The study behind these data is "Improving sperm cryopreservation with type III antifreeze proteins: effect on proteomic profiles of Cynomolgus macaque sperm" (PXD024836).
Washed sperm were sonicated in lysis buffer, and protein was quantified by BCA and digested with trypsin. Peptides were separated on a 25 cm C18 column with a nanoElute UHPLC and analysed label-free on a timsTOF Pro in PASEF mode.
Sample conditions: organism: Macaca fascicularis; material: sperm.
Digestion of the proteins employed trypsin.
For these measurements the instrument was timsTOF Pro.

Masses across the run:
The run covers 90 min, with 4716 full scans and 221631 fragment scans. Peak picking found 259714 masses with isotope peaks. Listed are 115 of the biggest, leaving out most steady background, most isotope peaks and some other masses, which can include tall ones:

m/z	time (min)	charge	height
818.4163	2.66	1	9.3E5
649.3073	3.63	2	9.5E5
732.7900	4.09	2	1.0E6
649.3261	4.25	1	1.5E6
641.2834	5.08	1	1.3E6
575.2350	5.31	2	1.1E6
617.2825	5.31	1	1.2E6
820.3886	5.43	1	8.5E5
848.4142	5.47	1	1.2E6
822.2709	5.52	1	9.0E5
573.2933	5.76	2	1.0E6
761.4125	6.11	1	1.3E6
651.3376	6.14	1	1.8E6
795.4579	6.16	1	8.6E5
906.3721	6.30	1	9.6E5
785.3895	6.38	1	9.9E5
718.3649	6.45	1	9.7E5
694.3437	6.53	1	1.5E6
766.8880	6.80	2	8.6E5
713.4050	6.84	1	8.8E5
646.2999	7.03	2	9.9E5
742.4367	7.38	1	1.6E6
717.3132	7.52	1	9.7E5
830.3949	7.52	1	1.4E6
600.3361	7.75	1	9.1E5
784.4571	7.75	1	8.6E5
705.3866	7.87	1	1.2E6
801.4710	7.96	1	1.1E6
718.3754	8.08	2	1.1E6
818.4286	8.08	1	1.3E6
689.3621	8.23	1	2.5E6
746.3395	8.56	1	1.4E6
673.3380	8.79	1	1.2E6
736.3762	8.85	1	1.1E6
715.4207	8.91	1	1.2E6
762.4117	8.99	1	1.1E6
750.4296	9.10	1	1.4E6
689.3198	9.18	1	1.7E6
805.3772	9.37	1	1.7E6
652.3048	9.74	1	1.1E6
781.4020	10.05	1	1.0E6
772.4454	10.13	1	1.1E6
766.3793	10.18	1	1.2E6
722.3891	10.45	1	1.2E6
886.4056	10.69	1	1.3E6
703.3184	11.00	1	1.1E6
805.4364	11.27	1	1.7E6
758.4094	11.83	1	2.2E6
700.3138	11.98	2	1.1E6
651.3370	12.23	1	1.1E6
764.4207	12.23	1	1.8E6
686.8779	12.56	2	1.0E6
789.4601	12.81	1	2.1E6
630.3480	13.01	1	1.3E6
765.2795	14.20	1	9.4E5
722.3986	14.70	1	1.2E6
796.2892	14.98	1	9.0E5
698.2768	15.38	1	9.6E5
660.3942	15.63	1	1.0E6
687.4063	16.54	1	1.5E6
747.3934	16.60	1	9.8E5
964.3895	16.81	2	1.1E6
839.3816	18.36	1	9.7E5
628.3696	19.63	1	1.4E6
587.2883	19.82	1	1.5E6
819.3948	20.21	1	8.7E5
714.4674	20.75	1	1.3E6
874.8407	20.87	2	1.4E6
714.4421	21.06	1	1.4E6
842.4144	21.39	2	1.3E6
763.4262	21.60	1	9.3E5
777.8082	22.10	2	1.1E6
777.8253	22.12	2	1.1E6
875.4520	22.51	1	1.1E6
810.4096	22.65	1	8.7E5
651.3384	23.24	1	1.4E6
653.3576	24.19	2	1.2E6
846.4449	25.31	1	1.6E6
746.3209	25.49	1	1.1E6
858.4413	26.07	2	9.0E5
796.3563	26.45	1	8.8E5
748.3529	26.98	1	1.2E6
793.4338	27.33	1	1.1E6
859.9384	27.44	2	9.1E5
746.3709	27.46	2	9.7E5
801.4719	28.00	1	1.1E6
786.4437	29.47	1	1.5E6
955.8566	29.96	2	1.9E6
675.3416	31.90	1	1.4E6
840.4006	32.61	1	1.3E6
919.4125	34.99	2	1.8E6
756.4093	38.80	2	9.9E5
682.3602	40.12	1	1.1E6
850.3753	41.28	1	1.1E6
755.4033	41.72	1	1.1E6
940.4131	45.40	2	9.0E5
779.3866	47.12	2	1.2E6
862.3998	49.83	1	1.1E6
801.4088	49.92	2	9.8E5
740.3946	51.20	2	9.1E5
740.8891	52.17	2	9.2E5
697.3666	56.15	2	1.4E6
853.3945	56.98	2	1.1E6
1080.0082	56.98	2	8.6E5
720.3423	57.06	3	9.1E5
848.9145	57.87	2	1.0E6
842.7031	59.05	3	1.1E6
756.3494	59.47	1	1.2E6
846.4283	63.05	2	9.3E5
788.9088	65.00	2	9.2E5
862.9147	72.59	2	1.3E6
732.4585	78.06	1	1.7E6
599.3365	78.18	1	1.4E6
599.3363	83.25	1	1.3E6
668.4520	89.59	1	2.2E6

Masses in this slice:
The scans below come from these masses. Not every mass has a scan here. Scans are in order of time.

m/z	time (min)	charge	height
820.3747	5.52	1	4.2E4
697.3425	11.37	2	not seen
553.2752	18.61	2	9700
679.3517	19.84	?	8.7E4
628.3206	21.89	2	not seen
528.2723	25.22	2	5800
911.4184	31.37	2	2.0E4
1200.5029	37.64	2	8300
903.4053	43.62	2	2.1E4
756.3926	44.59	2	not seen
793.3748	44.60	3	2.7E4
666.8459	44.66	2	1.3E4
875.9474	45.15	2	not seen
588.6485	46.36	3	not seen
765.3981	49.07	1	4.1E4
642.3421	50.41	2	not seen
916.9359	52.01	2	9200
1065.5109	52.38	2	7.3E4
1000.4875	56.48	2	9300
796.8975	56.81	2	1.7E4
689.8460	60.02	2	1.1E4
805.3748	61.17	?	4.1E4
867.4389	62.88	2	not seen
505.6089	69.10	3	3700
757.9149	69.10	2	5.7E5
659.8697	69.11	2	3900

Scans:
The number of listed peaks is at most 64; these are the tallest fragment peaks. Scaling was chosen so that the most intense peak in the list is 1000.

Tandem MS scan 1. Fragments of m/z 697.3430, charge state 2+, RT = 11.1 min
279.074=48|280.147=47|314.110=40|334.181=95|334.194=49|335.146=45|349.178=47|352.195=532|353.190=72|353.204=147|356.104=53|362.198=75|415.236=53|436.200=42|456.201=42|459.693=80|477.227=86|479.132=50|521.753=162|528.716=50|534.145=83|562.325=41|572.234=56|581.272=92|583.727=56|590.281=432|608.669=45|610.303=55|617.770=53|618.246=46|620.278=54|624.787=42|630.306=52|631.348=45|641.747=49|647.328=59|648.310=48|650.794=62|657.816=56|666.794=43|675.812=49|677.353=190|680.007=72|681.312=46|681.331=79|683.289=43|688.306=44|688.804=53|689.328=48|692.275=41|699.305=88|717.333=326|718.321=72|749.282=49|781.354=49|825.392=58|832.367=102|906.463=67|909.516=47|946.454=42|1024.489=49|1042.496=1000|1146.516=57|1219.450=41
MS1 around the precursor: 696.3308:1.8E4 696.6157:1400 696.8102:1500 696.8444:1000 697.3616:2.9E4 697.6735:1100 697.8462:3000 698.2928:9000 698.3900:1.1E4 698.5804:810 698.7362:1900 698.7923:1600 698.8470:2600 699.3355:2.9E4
Interpreted peaks:
- 362.198: y3
- 620.278: y5
- 717.333: y6
- 832.367: y7
- 1042.496: y9
- 521.753: y9 2+
- 590.281: y10 2+
- 352.195: b3
- 562.325: b5
- 677.353: b6
- 1146.516: b10
- 1024.489: y9-H2O
- 581.272: y10-H2O 2+
- 334.181: b3-H2O
Sequences that fit:
  TLHPLDPEENTK, very high, 99%

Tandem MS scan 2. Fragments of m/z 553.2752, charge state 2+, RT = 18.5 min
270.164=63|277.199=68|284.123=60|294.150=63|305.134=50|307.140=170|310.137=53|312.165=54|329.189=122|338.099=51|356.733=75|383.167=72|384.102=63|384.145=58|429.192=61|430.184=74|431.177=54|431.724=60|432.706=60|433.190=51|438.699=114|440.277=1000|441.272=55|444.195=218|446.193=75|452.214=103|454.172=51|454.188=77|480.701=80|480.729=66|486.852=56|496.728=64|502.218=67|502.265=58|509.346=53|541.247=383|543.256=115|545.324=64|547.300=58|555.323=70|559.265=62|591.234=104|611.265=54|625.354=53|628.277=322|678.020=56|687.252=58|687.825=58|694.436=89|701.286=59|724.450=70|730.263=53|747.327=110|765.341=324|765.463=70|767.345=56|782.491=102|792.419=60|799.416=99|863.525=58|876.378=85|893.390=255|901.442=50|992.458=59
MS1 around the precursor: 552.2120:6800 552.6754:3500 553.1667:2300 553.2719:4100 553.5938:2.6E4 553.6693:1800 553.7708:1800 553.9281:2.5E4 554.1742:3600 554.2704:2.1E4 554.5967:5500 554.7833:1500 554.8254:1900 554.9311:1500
Interpreted peaks:
- 307.140: y2
- 444.195: y3
- 541.247: y4
- 628.277: y5
- 765.341: y6
- 383.167: y6 2+
- 893.390: y7
- 992.458: y8
- 496.728: y8 2+
- 799.416: b7
- 747.327: y6-H2O
Sequences that fit:
  IVQHSPHC[Carbamidomethyl]K, very high, 99%

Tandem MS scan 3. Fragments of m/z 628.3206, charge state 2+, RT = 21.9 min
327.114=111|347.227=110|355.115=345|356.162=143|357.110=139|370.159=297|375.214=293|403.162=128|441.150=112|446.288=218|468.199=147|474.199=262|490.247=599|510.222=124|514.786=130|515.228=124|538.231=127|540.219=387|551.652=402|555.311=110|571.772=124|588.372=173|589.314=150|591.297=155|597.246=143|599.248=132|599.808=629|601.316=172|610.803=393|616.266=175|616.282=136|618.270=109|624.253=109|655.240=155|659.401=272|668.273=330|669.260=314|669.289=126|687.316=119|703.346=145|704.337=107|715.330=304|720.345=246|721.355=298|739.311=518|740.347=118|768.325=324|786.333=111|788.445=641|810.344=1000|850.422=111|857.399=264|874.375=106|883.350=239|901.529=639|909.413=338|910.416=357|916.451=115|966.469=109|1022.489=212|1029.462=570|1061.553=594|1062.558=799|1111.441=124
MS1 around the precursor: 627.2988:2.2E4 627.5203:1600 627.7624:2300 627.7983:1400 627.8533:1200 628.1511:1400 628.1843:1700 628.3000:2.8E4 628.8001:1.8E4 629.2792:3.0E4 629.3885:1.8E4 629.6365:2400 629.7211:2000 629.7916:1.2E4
Interpreted peaks:
- 347.227: y3
- 446.288: y4
- 588.372: y6
- 659.401: y7
- 788.445: y8
- 901.529: y9
- 1061.553: y10
- 599.808: y11 2+
- 355.115: b3
- 468.199: b4
- 597.246: b5
- 668.273: b6
- 739.311: b7
- 370.159: b7 2+
- 810.344: b8
- 909.413: b9
- 1022.489: b10
- 591.297: y11-NH3 2+
- 327.114: a3
- 403.162: int(C[Carbamidomethyl]LE)
- 474.199: int(C[Carbamidomethyl]LEA)
- 540.219: int(HC[Carbamidomethyl]LE)
- 910.416: b9 iso1
Sequences that fit:
  GHC[Carbamidomethyl]LEAAAVLSK, very high, 99%

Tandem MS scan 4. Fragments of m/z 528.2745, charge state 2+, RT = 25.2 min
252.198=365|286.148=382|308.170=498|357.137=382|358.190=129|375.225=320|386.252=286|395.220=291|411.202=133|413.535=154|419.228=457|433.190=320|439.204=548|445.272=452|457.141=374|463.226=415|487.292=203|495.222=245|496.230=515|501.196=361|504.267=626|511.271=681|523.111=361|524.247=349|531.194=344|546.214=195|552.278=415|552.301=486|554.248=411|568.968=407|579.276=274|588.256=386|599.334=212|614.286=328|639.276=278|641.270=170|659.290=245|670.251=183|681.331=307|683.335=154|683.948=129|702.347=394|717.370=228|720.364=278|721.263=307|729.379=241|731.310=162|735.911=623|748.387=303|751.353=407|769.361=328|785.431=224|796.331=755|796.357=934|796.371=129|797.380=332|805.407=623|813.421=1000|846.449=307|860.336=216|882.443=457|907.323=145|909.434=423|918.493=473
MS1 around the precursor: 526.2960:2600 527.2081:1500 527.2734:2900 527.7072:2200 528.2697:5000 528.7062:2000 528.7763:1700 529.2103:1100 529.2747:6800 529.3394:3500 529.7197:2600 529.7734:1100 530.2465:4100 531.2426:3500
Interpreted peaks:
- 375.225: y3
- 504.267: y4
- 748.387: y6
- 805.407: y7
- 918.493: y8
- 308.170: b3
- 439.204: b4
- 552.301: b5
- 681.331: b6
- 796.371: b7
- 909.434: b8
- 599.334: y5-H2O
Sequences that fit:
  HLGMLEDLK, very high, 99%

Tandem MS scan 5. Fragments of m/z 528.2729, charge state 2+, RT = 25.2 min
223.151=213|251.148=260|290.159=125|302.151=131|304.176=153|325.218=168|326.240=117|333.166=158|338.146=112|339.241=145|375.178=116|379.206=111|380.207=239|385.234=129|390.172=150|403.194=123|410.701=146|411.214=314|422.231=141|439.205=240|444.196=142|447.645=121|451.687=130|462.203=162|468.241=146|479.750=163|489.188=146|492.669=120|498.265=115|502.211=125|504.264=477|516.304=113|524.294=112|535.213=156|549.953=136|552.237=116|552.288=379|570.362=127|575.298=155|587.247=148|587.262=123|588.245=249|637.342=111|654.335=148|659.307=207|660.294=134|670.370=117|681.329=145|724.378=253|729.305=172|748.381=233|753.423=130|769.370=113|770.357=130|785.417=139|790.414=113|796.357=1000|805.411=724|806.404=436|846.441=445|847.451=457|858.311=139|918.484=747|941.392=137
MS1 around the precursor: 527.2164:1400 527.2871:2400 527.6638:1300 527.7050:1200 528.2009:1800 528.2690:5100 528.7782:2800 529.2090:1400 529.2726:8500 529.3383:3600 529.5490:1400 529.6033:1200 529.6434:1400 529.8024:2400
Same precursor as scan 4 and at about the same time. The peaks in common include that scan's b4, b5, b6, b7, y4, y6, y7 and y8.
Interpreted peaks:
- 504.264: y4
- 748.381: y6
- 805.411: y7
- 918.484: y8
- 251.148: b2
- 439.205: b4
- 552.288: b5
- 681.329: b6
- 796.357: b7
- 290.159: b3-H2O
- 223.151: a2
- 411.214: a4
- 524.294: a5
- 302.151: int(LGM)
Sequences that fit:
  HLGMLEDLK, very high, 99%

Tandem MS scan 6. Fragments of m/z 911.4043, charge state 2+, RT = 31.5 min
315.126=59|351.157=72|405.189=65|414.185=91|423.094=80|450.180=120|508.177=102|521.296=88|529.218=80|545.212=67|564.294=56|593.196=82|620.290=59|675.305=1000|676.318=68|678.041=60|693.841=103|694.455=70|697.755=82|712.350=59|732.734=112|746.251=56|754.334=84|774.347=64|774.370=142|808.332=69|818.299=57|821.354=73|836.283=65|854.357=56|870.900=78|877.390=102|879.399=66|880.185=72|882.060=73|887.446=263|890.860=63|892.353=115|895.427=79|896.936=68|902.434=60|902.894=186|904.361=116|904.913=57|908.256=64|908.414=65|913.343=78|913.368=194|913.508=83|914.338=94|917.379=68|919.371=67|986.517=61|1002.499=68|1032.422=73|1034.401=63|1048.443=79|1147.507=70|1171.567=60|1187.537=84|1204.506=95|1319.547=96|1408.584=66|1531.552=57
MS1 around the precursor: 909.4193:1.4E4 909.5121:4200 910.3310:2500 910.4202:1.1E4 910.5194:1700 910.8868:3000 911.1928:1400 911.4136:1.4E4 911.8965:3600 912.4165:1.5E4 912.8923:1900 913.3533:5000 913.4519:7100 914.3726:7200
Interpreted peaks:
- 675.305: y6
- 774.370: y7
- 887.446: y8
- 986.517: y9
- 1408.584: y12
- 754.334: y13 2+
- 315.126: b3
- 529.218: b5
- 836.283: b7
- 1048.443: b9
- 1147.507: b10
- 1204.506: b11
- 1319.547: b12
- 879.399: precursor-CH4SO 2+
- 902.894: precursor-NH3 2+
- 423.094: int(DC[Carbamidomethyl]M[Oxidation])
Sequences that fit:
  ANEVDC[Carbamidomethyl]M[Oxidation]VLVGDVNDR, high, 90%

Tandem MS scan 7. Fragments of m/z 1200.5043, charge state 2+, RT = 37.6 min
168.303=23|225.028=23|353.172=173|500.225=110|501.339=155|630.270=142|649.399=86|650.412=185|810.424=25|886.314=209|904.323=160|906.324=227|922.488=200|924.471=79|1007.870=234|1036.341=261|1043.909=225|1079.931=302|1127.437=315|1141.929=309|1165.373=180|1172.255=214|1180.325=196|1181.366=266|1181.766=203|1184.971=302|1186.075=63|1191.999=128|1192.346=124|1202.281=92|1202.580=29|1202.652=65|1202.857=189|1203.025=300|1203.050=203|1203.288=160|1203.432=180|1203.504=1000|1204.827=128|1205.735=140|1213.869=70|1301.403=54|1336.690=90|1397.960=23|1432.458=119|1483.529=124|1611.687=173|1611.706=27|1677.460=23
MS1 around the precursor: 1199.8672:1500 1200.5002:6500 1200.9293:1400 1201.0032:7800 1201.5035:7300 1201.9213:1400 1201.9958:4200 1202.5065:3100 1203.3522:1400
Interpreted peaks:
- 501.339: y5
- 922.488: y8
- 1336.690: y12
- 1611.706: y14
- 1043.909: y18 2+
- 500.225: b5
- 904.323: b8
- 886.314: b8-H2O
- 1191.999: precursor-NH3 2+
Sequences that fit:
  LEAGEEC[Carbamidomethyl]DC[Carbamidomethyl]GTQQNC[Carbamidomethyl]FLLGAK, high, 90%

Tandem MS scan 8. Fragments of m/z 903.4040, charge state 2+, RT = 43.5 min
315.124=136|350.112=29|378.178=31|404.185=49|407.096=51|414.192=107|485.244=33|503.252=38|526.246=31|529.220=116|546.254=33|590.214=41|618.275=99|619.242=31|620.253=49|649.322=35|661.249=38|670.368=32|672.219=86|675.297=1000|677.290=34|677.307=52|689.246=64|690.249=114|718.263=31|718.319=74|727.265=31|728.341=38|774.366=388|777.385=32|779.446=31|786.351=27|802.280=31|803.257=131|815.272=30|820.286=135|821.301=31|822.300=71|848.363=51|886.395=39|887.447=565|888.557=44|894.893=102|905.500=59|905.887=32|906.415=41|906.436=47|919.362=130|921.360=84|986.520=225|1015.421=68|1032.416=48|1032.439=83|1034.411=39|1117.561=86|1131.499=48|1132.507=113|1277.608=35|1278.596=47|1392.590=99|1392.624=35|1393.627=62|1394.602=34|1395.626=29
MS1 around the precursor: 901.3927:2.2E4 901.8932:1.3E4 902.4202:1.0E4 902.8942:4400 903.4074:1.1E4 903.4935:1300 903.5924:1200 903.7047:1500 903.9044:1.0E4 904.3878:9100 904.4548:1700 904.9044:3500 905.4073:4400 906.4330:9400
Against scan 6, the neutral mass is about 16.00 Da lighter. The peaks in common include scan 6's b3, b5, y6, y7, y8 and y9. Moved by the same mass: that scan's b7 to 820.286, b9 to 1032.439, b10 to 1131.499.
Interpreted peaks:
- 404.185: y3
- 503.252: y4
- 618.275: y5
- 675.297: y6
- 774.366: y7
- 887.447: y8
- 986.520: y9
- 1117.561: y10
- 1277.608: y11
- 1392.624: y12
- 315.124: b3
- 414.192: b4
- 529.220: b5
- 689.246: b6
- 820.286: b7
- 919.362: b8
- 1032.439: b9
- 1131.499: b10
- 485.244: y4-H2O
- 672.219: b6-NH3
- 802.280: b7-H2O
- 803.257: b7-NH3
- 1015.421: b9-NH3
- 661.249: a6
- 894.893: precursor-NH3 2+
Sequences that fit:
  ANEVDC[Carbamidomethyl]MVLVGDVNDR, very high, 99%

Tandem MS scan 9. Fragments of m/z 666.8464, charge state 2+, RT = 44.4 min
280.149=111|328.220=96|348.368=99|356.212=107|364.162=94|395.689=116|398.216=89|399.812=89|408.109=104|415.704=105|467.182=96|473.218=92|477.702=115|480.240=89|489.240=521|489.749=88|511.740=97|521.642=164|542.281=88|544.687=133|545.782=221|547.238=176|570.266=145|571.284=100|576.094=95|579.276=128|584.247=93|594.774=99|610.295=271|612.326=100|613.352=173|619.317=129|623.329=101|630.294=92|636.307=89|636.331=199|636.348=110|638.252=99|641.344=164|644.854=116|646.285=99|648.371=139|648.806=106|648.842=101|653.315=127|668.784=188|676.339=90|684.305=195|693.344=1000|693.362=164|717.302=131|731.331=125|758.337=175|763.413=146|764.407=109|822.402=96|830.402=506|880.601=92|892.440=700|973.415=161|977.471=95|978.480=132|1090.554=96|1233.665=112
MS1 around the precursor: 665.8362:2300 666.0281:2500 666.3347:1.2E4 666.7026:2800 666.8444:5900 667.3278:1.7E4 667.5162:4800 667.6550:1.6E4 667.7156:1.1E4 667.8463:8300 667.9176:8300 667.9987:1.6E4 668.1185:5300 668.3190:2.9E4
Interpreted peaks:
- 636.331: y6
- 693.362: y7
- 830.402: y8
- 415.704: y8 2+
- 977.471: y9
- 489.240: y9 2+
- 1090.554: y10
- 545.782: y10 2+
- 610.295: y11 2+
- 356.212: b3
- 480.240: y9-H2O 2+
- 328.220: a3
- 398.216: int(LFH)
Sequences that fit:
  LELFHGPTGSFK, moderate, 80%

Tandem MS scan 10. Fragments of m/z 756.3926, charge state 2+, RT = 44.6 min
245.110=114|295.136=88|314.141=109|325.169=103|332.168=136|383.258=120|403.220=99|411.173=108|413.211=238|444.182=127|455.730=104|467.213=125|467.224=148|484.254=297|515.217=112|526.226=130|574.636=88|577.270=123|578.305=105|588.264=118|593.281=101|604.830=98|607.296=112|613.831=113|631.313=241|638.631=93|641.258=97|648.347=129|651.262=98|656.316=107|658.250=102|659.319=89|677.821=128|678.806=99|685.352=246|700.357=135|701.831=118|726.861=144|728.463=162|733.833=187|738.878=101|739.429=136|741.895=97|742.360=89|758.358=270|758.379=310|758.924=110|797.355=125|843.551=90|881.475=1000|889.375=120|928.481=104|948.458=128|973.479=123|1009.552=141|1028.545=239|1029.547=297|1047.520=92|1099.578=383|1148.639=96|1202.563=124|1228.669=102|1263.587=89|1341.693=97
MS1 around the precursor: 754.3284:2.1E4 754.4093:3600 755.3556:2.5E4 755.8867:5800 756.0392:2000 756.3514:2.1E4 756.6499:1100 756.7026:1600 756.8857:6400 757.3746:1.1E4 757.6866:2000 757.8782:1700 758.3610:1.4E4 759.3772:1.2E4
Interpreted peaks:
- 685.352: y6
- 881.475: y8
- 1028.545: y9
- 1099.578: y10
- 1341.693: y12
- 413.211: b4
- 484.254: b5
- 631.313: b6
- 467.224: b5-NH3
- 314.141: int(NQA)
- 1029.547: y9 iso1
Sequences that fit:
  AVNQAFPVSNTHVK, high, 85%

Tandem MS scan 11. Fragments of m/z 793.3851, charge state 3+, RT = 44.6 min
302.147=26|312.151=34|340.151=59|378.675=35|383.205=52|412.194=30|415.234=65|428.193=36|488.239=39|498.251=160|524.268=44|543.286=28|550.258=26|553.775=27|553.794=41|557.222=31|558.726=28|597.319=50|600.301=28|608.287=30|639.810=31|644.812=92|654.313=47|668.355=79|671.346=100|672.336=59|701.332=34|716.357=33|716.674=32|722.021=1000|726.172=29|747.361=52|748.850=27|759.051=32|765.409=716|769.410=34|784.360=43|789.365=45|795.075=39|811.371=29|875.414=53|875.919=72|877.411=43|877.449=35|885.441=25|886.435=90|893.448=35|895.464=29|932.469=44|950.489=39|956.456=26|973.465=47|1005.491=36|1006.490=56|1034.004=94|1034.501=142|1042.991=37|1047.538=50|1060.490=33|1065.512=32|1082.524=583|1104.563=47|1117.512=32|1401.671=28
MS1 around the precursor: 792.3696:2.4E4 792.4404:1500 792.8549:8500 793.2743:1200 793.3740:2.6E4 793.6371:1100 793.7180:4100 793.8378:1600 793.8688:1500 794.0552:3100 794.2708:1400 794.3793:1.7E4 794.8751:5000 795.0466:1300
Interpreted peaks:
- 498.251: y3
- 597.319: y4
- 668.355: y5
- 765.409: y6
- 383.205: y6 2+
- 950.489: y8
- 1047.538: y9
- 524.268: y9 2+
- 1104.563: y10
- 639.810: y12 2+
- 747.361: y14 2+
- 875.414: y16 2+
- 1005.491: y18 2+
- 1034.004: y19 2+
- 1082.524: y20 2+
- 722.021: y20 3+
- 312.151: b3
- 885.441: b8
- 302.147: int(PGF)
- 543.286: int(PGFLQ)
- 671.346: int(PGFLQQ)
- 875.919: y16 2+ iso1
- 1034.501: y19 2+ iso1
Sequences that fit:
  DVPGFLQQSQSSGPGQPAVWHR, very high, 99%

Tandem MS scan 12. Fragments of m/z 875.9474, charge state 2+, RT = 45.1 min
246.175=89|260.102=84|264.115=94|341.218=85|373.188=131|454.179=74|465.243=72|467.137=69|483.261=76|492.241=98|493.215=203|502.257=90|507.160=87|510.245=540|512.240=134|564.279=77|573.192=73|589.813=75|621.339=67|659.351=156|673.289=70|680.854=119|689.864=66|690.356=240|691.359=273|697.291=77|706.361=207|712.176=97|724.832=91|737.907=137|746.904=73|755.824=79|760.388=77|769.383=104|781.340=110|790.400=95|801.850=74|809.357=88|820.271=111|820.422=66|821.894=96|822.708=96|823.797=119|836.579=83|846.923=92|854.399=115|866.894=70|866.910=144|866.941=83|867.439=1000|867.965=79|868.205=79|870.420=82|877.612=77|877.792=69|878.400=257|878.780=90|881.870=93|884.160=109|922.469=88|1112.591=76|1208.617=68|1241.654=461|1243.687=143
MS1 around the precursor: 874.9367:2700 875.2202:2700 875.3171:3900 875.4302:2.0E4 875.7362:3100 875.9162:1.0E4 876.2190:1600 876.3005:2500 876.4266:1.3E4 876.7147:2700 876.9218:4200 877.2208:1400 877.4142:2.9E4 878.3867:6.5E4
Interpreted peaks:
- 659.351: y7
- 1241.654: y12
- 621.339: y12 2+
- 689.864: y13 2+
- 260.102: b2
- 373.188: b3
- 510.245: b4
- 706.361: b6
- 680.854: y13-H2O 2+
- 737.907: y14-NH3 2+
- 492.241: b4-H2O
- 493.215: b4-NH3
- 790.400: b7-NH3
- 866.941: precursor-H2O 2+
- 867.439: precursor-NH3 2+
Sequences that fit:
  QMLHPVTWVELGGGAR, high, 90%

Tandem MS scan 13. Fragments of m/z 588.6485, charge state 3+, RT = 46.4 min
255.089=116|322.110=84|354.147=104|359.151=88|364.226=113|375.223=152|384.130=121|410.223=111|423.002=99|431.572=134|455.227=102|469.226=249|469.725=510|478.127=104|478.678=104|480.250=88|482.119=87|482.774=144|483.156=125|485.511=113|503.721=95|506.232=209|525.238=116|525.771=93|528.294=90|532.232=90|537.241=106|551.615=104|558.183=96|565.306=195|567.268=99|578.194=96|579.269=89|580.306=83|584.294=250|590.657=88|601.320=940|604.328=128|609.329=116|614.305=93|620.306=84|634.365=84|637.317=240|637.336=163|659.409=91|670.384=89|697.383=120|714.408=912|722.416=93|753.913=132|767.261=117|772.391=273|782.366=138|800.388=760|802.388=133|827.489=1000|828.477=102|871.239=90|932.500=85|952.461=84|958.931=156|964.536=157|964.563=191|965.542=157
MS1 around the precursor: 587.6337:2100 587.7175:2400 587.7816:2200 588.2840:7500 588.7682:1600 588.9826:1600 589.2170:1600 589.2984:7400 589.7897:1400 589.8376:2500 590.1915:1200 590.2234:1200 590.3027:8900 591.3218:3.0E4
Interpreted peaks:
- 601.320: y5
- 714.408: y6
- 827.489: y7
- 964.563: y8
- 482.774: y8 2+
- 637.336: b6
- 800.388: b7
- 469.226: b8 2+
- 525.771: b9 2+
- 584.294: y5-NH3
- 697.383: y6-NH3
- 506.232: b5-H2O
- 782.366: b7-H2O
- 609.329: a6
- 772.391: a7
Sequences that fit:
  HDALSIYHILPETVR, high, 90%

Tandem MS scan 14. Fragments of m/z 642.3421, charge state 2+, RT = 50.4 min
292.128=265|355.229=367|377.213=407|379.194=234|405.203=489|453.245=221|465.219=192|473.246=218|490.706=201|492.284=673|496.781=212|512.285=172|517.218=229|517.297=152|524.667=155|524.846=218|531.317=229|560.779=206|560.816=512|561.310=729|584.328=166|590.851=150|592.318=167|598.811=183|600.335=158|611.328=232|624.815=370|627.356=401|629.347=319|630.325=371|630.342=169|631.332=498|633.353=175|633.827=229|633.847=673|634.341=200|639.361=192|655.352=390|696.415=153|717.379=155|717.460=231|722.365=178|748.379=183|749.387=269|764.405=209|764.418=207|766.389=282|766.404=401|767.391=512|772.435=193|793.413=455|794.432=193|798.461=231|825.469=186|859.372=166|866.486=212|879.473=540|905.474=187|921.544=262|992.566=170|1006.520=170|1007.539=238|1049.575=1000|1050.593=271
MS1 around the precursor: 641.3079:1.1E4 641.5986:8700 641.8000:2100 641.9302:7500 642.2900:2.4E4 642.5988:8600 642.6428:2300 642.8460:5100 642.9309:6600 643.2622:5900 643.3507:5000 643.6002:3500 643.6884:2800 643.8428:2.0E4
Interpreted peaks:
- 379.194: y3
- 492.284: y4
- 629.347: y5
- 766.404: y6
- 879.473: y7
- 992.566: y8
- 496.781: y8 2+
- 1049.575: y9
- 560.816: y10 2+
- 292.128: b3
- 405.203: b4
- 655.352: b6
- 453.245: b8 2+
- 611.328: y5-H2O
- 748.379: y6-H2O
- 749.387: y6-NH3
- 377.213: a4
- 627.356: a6
- 633.353: precursor-H2O 2+
- 633.827: precursor-NH3 2+
- 355.229: int(AGLL)
Sequences that fit:
  YAGLLHHLTMK, very high, 99%

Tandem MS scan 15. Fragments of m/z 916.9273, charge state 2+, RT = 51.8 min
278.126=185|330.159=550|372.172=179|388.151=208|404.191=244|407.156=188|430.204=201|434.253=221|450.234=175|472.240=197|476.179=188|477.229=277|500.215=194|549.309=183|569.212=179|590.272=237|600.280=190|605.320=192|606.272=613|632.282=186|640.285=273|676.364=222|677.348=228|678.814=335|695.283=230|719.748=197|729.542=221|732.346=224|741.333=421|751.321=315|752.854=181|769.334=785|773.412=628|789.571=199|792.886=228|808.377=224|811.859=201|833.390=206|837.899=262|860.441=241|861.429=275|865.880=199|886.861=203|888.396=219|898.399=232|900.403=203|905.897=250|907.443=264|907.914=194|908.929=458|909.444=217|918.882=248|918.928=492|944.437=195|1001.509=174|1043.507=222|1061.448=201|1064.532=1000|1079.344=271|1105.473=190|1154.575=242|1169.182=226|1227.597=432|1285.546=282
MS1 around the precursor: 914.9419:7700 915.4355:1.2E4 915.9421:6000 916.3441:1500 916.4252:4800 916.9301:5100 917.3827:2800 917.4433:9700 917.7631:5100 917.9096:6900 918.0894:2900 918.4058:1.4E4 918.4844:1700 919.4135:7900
Interpreted peaks:
- 434.253: y4
- 676.364: y6
- 773.412: y7
- 860.441: y8
- 1064.532: y10
- 1227.597: y11
- 678.814: y12 2+
- 330.159: b3
- 477.229: b4
- 606.272: b5
- 769.334: b6
- 1285.546: b11
- 450.234: y9-H2O 2+
- 808.377: y14-NH3 2+
- 751.321: b6-H2O
- 898.399: b7-H2O
- 907.914: precursor-H2O 2+
Sequences that fit:
  SLEFEYFGSPQNSLSK, high, 90%

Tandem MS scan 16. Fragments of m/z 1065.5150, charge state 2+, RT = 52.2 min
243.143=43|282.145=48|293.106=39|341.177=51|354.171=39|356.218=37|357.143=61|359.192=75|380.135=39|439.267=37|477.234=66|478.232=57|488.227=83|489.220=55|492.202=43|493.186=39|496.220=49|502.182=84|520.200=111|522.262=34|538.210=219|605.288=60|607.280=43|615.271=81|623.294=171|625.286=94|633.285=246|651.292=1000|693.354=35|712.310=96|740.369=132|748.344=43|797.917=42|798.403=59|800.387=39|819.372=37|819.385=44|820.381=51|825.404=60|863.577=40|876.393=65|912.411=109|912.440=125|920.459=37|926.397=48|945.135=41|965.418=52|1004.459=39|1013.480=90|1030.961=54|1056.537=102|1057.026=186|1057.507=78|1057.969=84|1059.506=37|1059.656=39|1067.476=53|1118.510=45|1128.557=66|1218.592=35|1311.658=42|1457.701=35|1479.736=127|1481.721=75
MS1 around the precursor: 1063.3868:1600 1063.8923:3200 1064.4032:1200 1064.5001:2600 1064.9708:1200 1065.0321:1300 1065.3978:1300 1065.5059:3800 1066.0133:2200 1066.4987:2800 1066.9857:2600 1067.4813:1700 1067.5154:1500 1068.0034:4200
Interpreted peaks:
- 625.286: y5
- 825.404: y7
- 912.440: y8
- 1013.480: y9
- 1311.658: y12
- 1479.736: y14
- 740.369: y14 2+
- 293.106: b2
- 538.210: b5
- 651.292: b6
- 748.344: b7
- 819.385: b8
- 876.393: b9
- 1004.459: b10
- 1218.592: b12
- 478.232: y4-H2O
- 607.280: y5-H2O
- 520.200: b5-H2O
- 633.285: b6-H2O
- 623.294: a6
- 359.192: int(SSAL)
Sequences that fit:
  YESSALPAGQLTSLSEYASR, very high, 99%

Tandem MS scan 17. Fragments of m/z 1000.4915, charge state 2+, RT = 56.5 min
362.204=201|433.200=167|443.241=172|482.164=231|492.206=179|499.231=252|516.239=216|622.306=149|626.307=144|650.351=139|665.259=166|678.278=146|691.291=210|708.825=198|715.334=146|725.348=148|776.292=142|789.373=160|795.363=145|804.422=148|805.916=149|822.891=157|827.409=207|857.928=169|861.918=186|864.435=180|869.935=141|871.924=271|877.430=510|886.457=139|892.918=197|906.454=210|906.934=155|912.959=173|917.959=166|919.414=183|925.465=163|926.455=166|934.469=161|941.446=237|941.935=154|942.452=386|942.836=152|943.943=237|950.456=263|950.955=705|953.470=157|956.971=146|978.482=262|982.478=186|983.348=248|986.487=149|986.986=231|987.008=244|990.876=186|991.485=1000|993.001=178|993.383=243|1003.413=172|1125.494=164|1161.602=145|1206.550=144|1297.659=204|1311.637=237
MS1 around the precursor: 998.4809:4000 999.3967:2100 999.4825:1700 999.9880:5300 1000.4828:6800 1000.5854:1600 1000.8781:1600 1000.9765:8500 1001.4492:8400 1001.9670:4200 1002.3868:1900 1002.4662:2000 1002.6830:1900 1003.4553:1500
Interpreted peaks: -
Sequences that fit: unknown

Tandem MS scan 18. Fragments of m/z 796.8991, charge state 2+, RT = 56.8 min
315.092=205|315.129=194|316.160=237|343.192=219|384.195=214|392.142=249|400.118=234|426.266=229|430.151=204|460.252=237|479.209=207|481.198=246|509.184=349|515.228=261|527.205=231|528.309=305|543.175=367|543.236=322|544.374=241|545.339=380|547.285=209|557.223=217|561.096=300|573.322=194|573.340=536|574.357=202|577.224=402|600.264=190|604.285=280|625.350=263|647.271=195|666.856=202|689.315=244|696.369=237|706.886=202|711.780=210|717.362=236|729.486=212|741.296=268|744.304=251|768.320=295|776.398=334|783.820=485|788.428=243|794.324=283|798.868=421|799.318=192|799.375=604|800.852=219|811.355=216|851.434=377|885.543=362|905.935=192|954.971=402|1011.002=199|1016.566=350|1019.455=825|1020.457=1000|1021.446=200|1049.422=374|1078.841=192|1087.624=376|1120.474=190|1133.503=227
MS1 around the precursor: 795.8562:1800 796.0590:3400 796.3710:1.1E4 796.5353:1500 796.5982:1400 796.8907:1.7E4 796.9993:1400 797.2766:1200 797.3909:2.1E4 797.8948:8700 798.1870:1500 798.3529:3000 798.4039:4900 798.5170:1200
Interpreted peaks:
- 544.374: y4
- 885.543: y7
- 1016.566: y8
- 1087.624: y9
- 392.142: b3
- 577.224: b5
- 1049.422: b9
Sequences that fit:
  DFENAMNQVK[Carbamyl]LLK, very low, 30%
  DFENAMNQVKLLK[Carbamyl], very low, 10%
Same sequence; the site is what is uncertain.

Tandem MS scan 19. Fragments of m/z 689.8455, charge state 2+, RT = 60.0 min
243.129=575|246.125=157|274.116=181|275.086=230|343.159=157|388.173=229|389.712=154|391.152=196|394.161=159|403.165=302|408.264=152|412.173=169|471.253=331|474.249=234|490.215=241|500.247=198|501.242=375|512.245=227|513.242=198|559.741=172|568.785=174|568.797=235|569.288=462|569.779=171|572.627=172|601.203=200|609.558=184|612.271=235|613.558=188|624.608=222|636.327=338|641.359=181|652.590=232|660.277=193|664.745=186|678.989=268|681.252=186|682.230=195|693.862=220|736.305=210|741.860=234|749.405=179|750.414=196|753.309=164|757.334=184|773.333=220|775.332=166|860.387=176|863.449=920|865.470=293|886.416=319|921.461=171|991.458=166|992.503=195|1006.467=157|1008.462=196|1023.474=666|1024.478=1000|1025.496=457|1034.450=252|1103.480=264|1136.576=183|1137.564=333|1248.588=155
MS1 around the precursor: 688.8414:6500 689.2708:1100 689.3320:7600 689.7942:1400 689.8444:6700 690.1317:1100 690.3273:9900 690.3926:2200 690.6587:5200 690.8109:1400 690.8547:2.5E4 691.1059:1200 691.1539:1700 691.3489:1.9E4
Interpreted peaks:
- 636.327: y5
- 749.405: y6
- 863.449: y7
- 1023.474: y8
- 512.245: y8 2+
- 1136.576: y9
- 568.797: y9 2+
- 243.129: b2
- 1006.467: y8-NH3
- 1248.588: y10-NH3
- 612.271: b5-H2O
- 343.159: int(NLD)
- 501.242: int(IC[Carbamidomethyl]NL)
Sequences that fit:
  IEIC[Carbamidomethyl]NLDNFLK, very high, 99%

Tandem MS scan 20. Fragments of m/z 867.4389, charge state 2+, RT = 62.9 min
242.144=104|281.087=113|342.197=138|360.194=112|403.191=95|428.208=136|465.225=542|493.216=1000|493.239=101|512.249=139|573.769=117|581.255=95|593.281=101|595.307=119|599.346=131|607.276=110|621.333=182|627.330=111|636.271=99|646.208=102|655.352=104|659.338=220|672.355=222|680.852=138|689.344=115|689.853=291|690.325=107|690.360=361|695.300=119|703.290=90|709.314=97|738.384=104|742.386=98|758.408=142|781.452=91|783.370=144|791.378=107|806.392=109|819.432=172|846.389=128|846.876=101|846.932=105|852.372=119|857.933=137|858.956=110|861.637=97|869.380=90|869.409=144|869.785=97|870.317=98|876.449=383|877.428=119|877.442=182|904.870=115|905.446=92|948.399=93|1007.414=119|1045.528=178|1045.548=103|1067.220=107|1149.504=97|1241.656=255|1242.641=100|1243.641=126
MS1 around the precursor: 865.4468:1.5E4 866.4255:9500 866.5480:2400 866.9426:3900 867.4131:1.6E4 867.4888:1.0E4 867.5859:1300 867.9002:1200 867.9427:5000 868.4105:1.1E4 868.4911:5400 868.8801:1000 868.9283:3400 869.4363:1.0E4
Relative to scan 12, this peptide measures about 17.02 Da lighter. The peaks in common include scan 12's y7, y12, y12 2+ and y13 2+. Shifted by that mass: scan 12's b4 to 493.216, b6 to 689.344.
Interpreted peaks:
- 360.194: y4
- 659.338: y7
- 758.408: y8
- 1045.548: y10
- 1241.656: y12
- 621.333: y12 2+
- 689.853: y13 2+
- 493.216: b4
- 689.344: b6
- 680.852: y13-H2O 2+
- 465.225: a4
- 342.197: int(VEL)
- 690.360: y13 2+ iso1
Sequences that fit:
  [Gln->pyro-Glu]-QMLHPVTWVELGGGAR, high, 90%

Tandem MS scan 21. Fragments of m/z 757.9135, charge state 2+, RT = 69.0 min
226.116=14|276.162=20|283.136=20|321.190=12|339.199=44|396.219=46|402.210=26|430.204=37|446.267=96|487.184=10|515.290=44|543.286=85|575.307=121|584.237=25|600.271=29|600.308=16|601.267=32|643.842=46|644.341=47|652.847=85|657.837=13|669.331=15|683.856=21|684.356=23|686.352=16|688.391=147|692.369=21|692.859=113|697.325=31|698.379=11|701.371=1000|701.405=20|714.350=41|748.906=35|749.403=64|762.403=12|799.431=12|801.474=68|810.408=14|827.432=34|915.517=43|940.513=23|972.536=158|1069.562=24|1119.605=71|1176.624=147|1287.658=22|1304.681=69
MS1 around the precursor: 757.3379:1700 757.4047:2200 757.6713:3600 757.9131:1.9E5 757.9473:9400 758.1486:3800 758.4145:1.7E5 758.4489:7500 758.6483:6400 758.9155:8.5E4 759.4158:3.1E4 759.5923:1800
Interpreted peaks:
- 276.162: y2
- 446.267: y4
- 575.307: y5
- 688.391: y6
- 801.474: y7
- 915.517: y8
- 972.536: y9
- 1119.605: y10
- 1176.624: y11
- 1304.681: y12
- 652.847: y12 2+
- 701.371: y13 2+
- 339.199: b3
- 396.219: b4
- 543.286: b5
- 600.308: b6
- 714.350: b7
- 827.432: b8
- 940.513: b9
- 1069.562: b10
- 1287.658: y12-NH3
- 643.842: y12-H2O 2+
- 692.369: y13-H2O 2+
- 692.859: y13-NH3 2+
- 321.190: b3-H2O
- 697.325: b7-NH3
- 810.408: b8-NH3
- 515.290: a5
- 686.352: a7
- 748.906: precursor-H2O 2+
- 749.403: precursor-NH3 2+
- 226.116: int(PQ)
- 283.136: int(PQG)
- 430.204: int(PQGF)
- 601.267: int(PQGFGN)
- 644.341: y12-H2O 2+ iso1
Sequences that fit:
  IPQGFGNLLEGLTR, very high, 99%

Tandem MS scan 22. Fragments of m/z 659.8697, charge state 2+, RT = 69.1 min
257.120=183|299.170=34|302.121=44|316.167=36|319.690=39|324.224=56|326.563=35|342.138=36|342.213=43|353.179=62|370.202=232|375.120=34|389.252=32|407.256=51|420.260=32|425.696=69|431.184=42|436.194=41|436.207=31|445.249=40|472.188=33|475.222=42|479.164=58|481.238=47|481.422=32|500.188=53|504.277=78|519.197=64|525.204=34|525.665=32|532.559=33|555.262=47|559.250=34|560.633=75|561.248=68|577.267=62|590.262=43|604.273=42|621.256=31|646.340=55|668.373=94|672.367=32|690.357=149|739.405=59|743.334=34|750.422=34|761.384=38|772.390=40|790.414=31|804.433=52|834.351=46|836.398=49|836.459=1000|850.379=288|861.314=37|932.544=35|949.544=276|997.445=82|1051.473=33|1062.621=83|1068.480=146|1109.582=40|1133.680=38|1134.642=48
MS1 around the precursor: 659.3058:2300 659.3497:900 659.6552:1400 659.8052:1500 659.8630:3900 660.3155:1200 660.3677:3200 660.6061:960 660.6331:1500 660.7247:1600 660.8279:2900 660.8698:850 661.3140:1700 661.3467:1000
Interpreted peaks:
- 407.256: y3
- 668.373: y5
- 739.405: y6
- 836.459: y7
- 949.544: y8
- 1062.621: y9
- 1133.680: y10
- 257.120: b3
- 370.202: b4
- 389.252: y3-H2O
- 504.277: y4-NH3
- 353.179: b4-NH3
- 324.224: int(IIP)
- 577.267: int(PAFNF)
- 690.357: int(PAFNFL)
Sequences that fit:
  GQAIIPAFNFLK, very high, 99%

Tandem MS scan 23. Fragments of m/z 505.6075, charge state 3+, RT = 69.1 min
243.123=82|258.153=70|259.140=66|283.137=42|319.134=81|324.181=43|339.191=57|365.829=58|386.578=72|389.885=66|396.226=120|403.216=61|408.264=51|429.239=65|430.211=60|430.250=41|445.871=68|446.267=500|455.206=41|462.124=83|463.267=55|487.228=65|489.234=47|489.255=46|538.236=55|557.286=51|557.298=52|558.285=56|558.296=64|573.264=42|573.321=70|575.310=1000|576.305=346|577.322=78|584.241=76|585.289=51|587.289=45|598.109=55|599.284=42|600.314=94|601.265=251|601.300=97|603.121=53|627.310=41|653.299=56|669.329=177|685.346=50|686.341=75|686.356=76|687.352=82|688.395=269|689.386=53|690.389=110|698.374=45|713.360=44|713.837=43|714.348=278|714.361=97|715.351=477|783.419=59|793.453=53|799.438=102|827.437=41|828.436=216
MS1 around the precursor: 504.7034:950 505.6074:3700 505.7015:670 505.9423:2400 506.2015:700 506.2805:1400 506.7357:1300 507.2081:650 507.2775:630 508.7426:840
The same neutral mass as scan 21, in a different charge state and at about the same time. The peaks in common include that scan's b4, b6, b7, b8, y4, y5 and y6.
Interpreted peaks:
- 446.267: y4
- 575.310: y5
- 688.395: y6
- 396.226: b4
- 600.314: b6
- 714.361: b7
- 827.437: b8
- 258.153: y2-H2O
- 259.140: y2-NH3
- 429.239: y4-NH3
- 557.298: y5-H2O
- 558.285: y5-NH3
- 686.356: a7
- 799.438: a8
- 283.137: int(PQG)
- 487.228: int(PQGFG)
Sequences that fit:
  IPQGFGNLLEGLTR, high, 90%

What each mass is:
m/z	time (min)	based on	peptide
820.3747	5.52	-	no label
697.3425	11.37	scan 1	TLHPLDPEENTK
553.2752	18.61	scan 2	IVQHSPHC[Carbamidomethyl]K
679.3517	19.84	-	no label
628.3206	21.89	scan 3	GHC[Carbamidomethyl]LEAAAVLSK
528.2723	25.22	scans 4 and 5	HLGMLEDLK
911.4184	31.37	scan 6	ANEVDC[Carbamidomethyl]M[Oxidation]VLVGDVNDR
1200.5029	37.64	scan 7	LEAGEEC[Carbamidomethyl]DC[Carbamidomethyl]GTQQNC[Carbamidomethyl]FLLGAK
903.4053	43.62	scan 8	ANEVDC[Carbamidomethyl]MVLVGDVNDR
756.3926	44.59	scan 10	AVNQAFPVSNTHVK
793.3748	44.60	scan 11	DVPGFLQQSQSSGPGQPAVWHR
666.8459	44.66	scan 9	LELFHGPTGSFK (uncertain)
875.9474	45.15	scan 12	QMLHPVTWVELGGGAR
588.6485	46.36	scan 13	HDALSIYHILPETVR
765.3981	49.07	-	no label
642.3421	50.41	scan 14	YAGLLHHLTMK
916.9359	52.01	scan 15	SLEFEYFGSPQNSLSK
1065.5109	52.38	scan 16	YESSALPAGQLTSLSEYASR
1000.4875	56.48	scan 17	no label
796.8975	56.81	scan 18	DFENAMNQVK[Carbamyl]LLK (only a guess)
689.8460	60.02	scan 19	IEIC[Carbamidomethyl]NLDNFLK
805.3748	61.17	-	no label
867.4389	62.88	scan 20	[Gln->pyro-Glu]-QMLHPVTWVELGGGAR
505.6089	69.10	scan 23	IPQGFGNLLEGLTR
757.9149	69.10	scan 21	IPQGFGNLLEGLTR
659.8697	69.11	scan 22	GQAIIPAFNFLK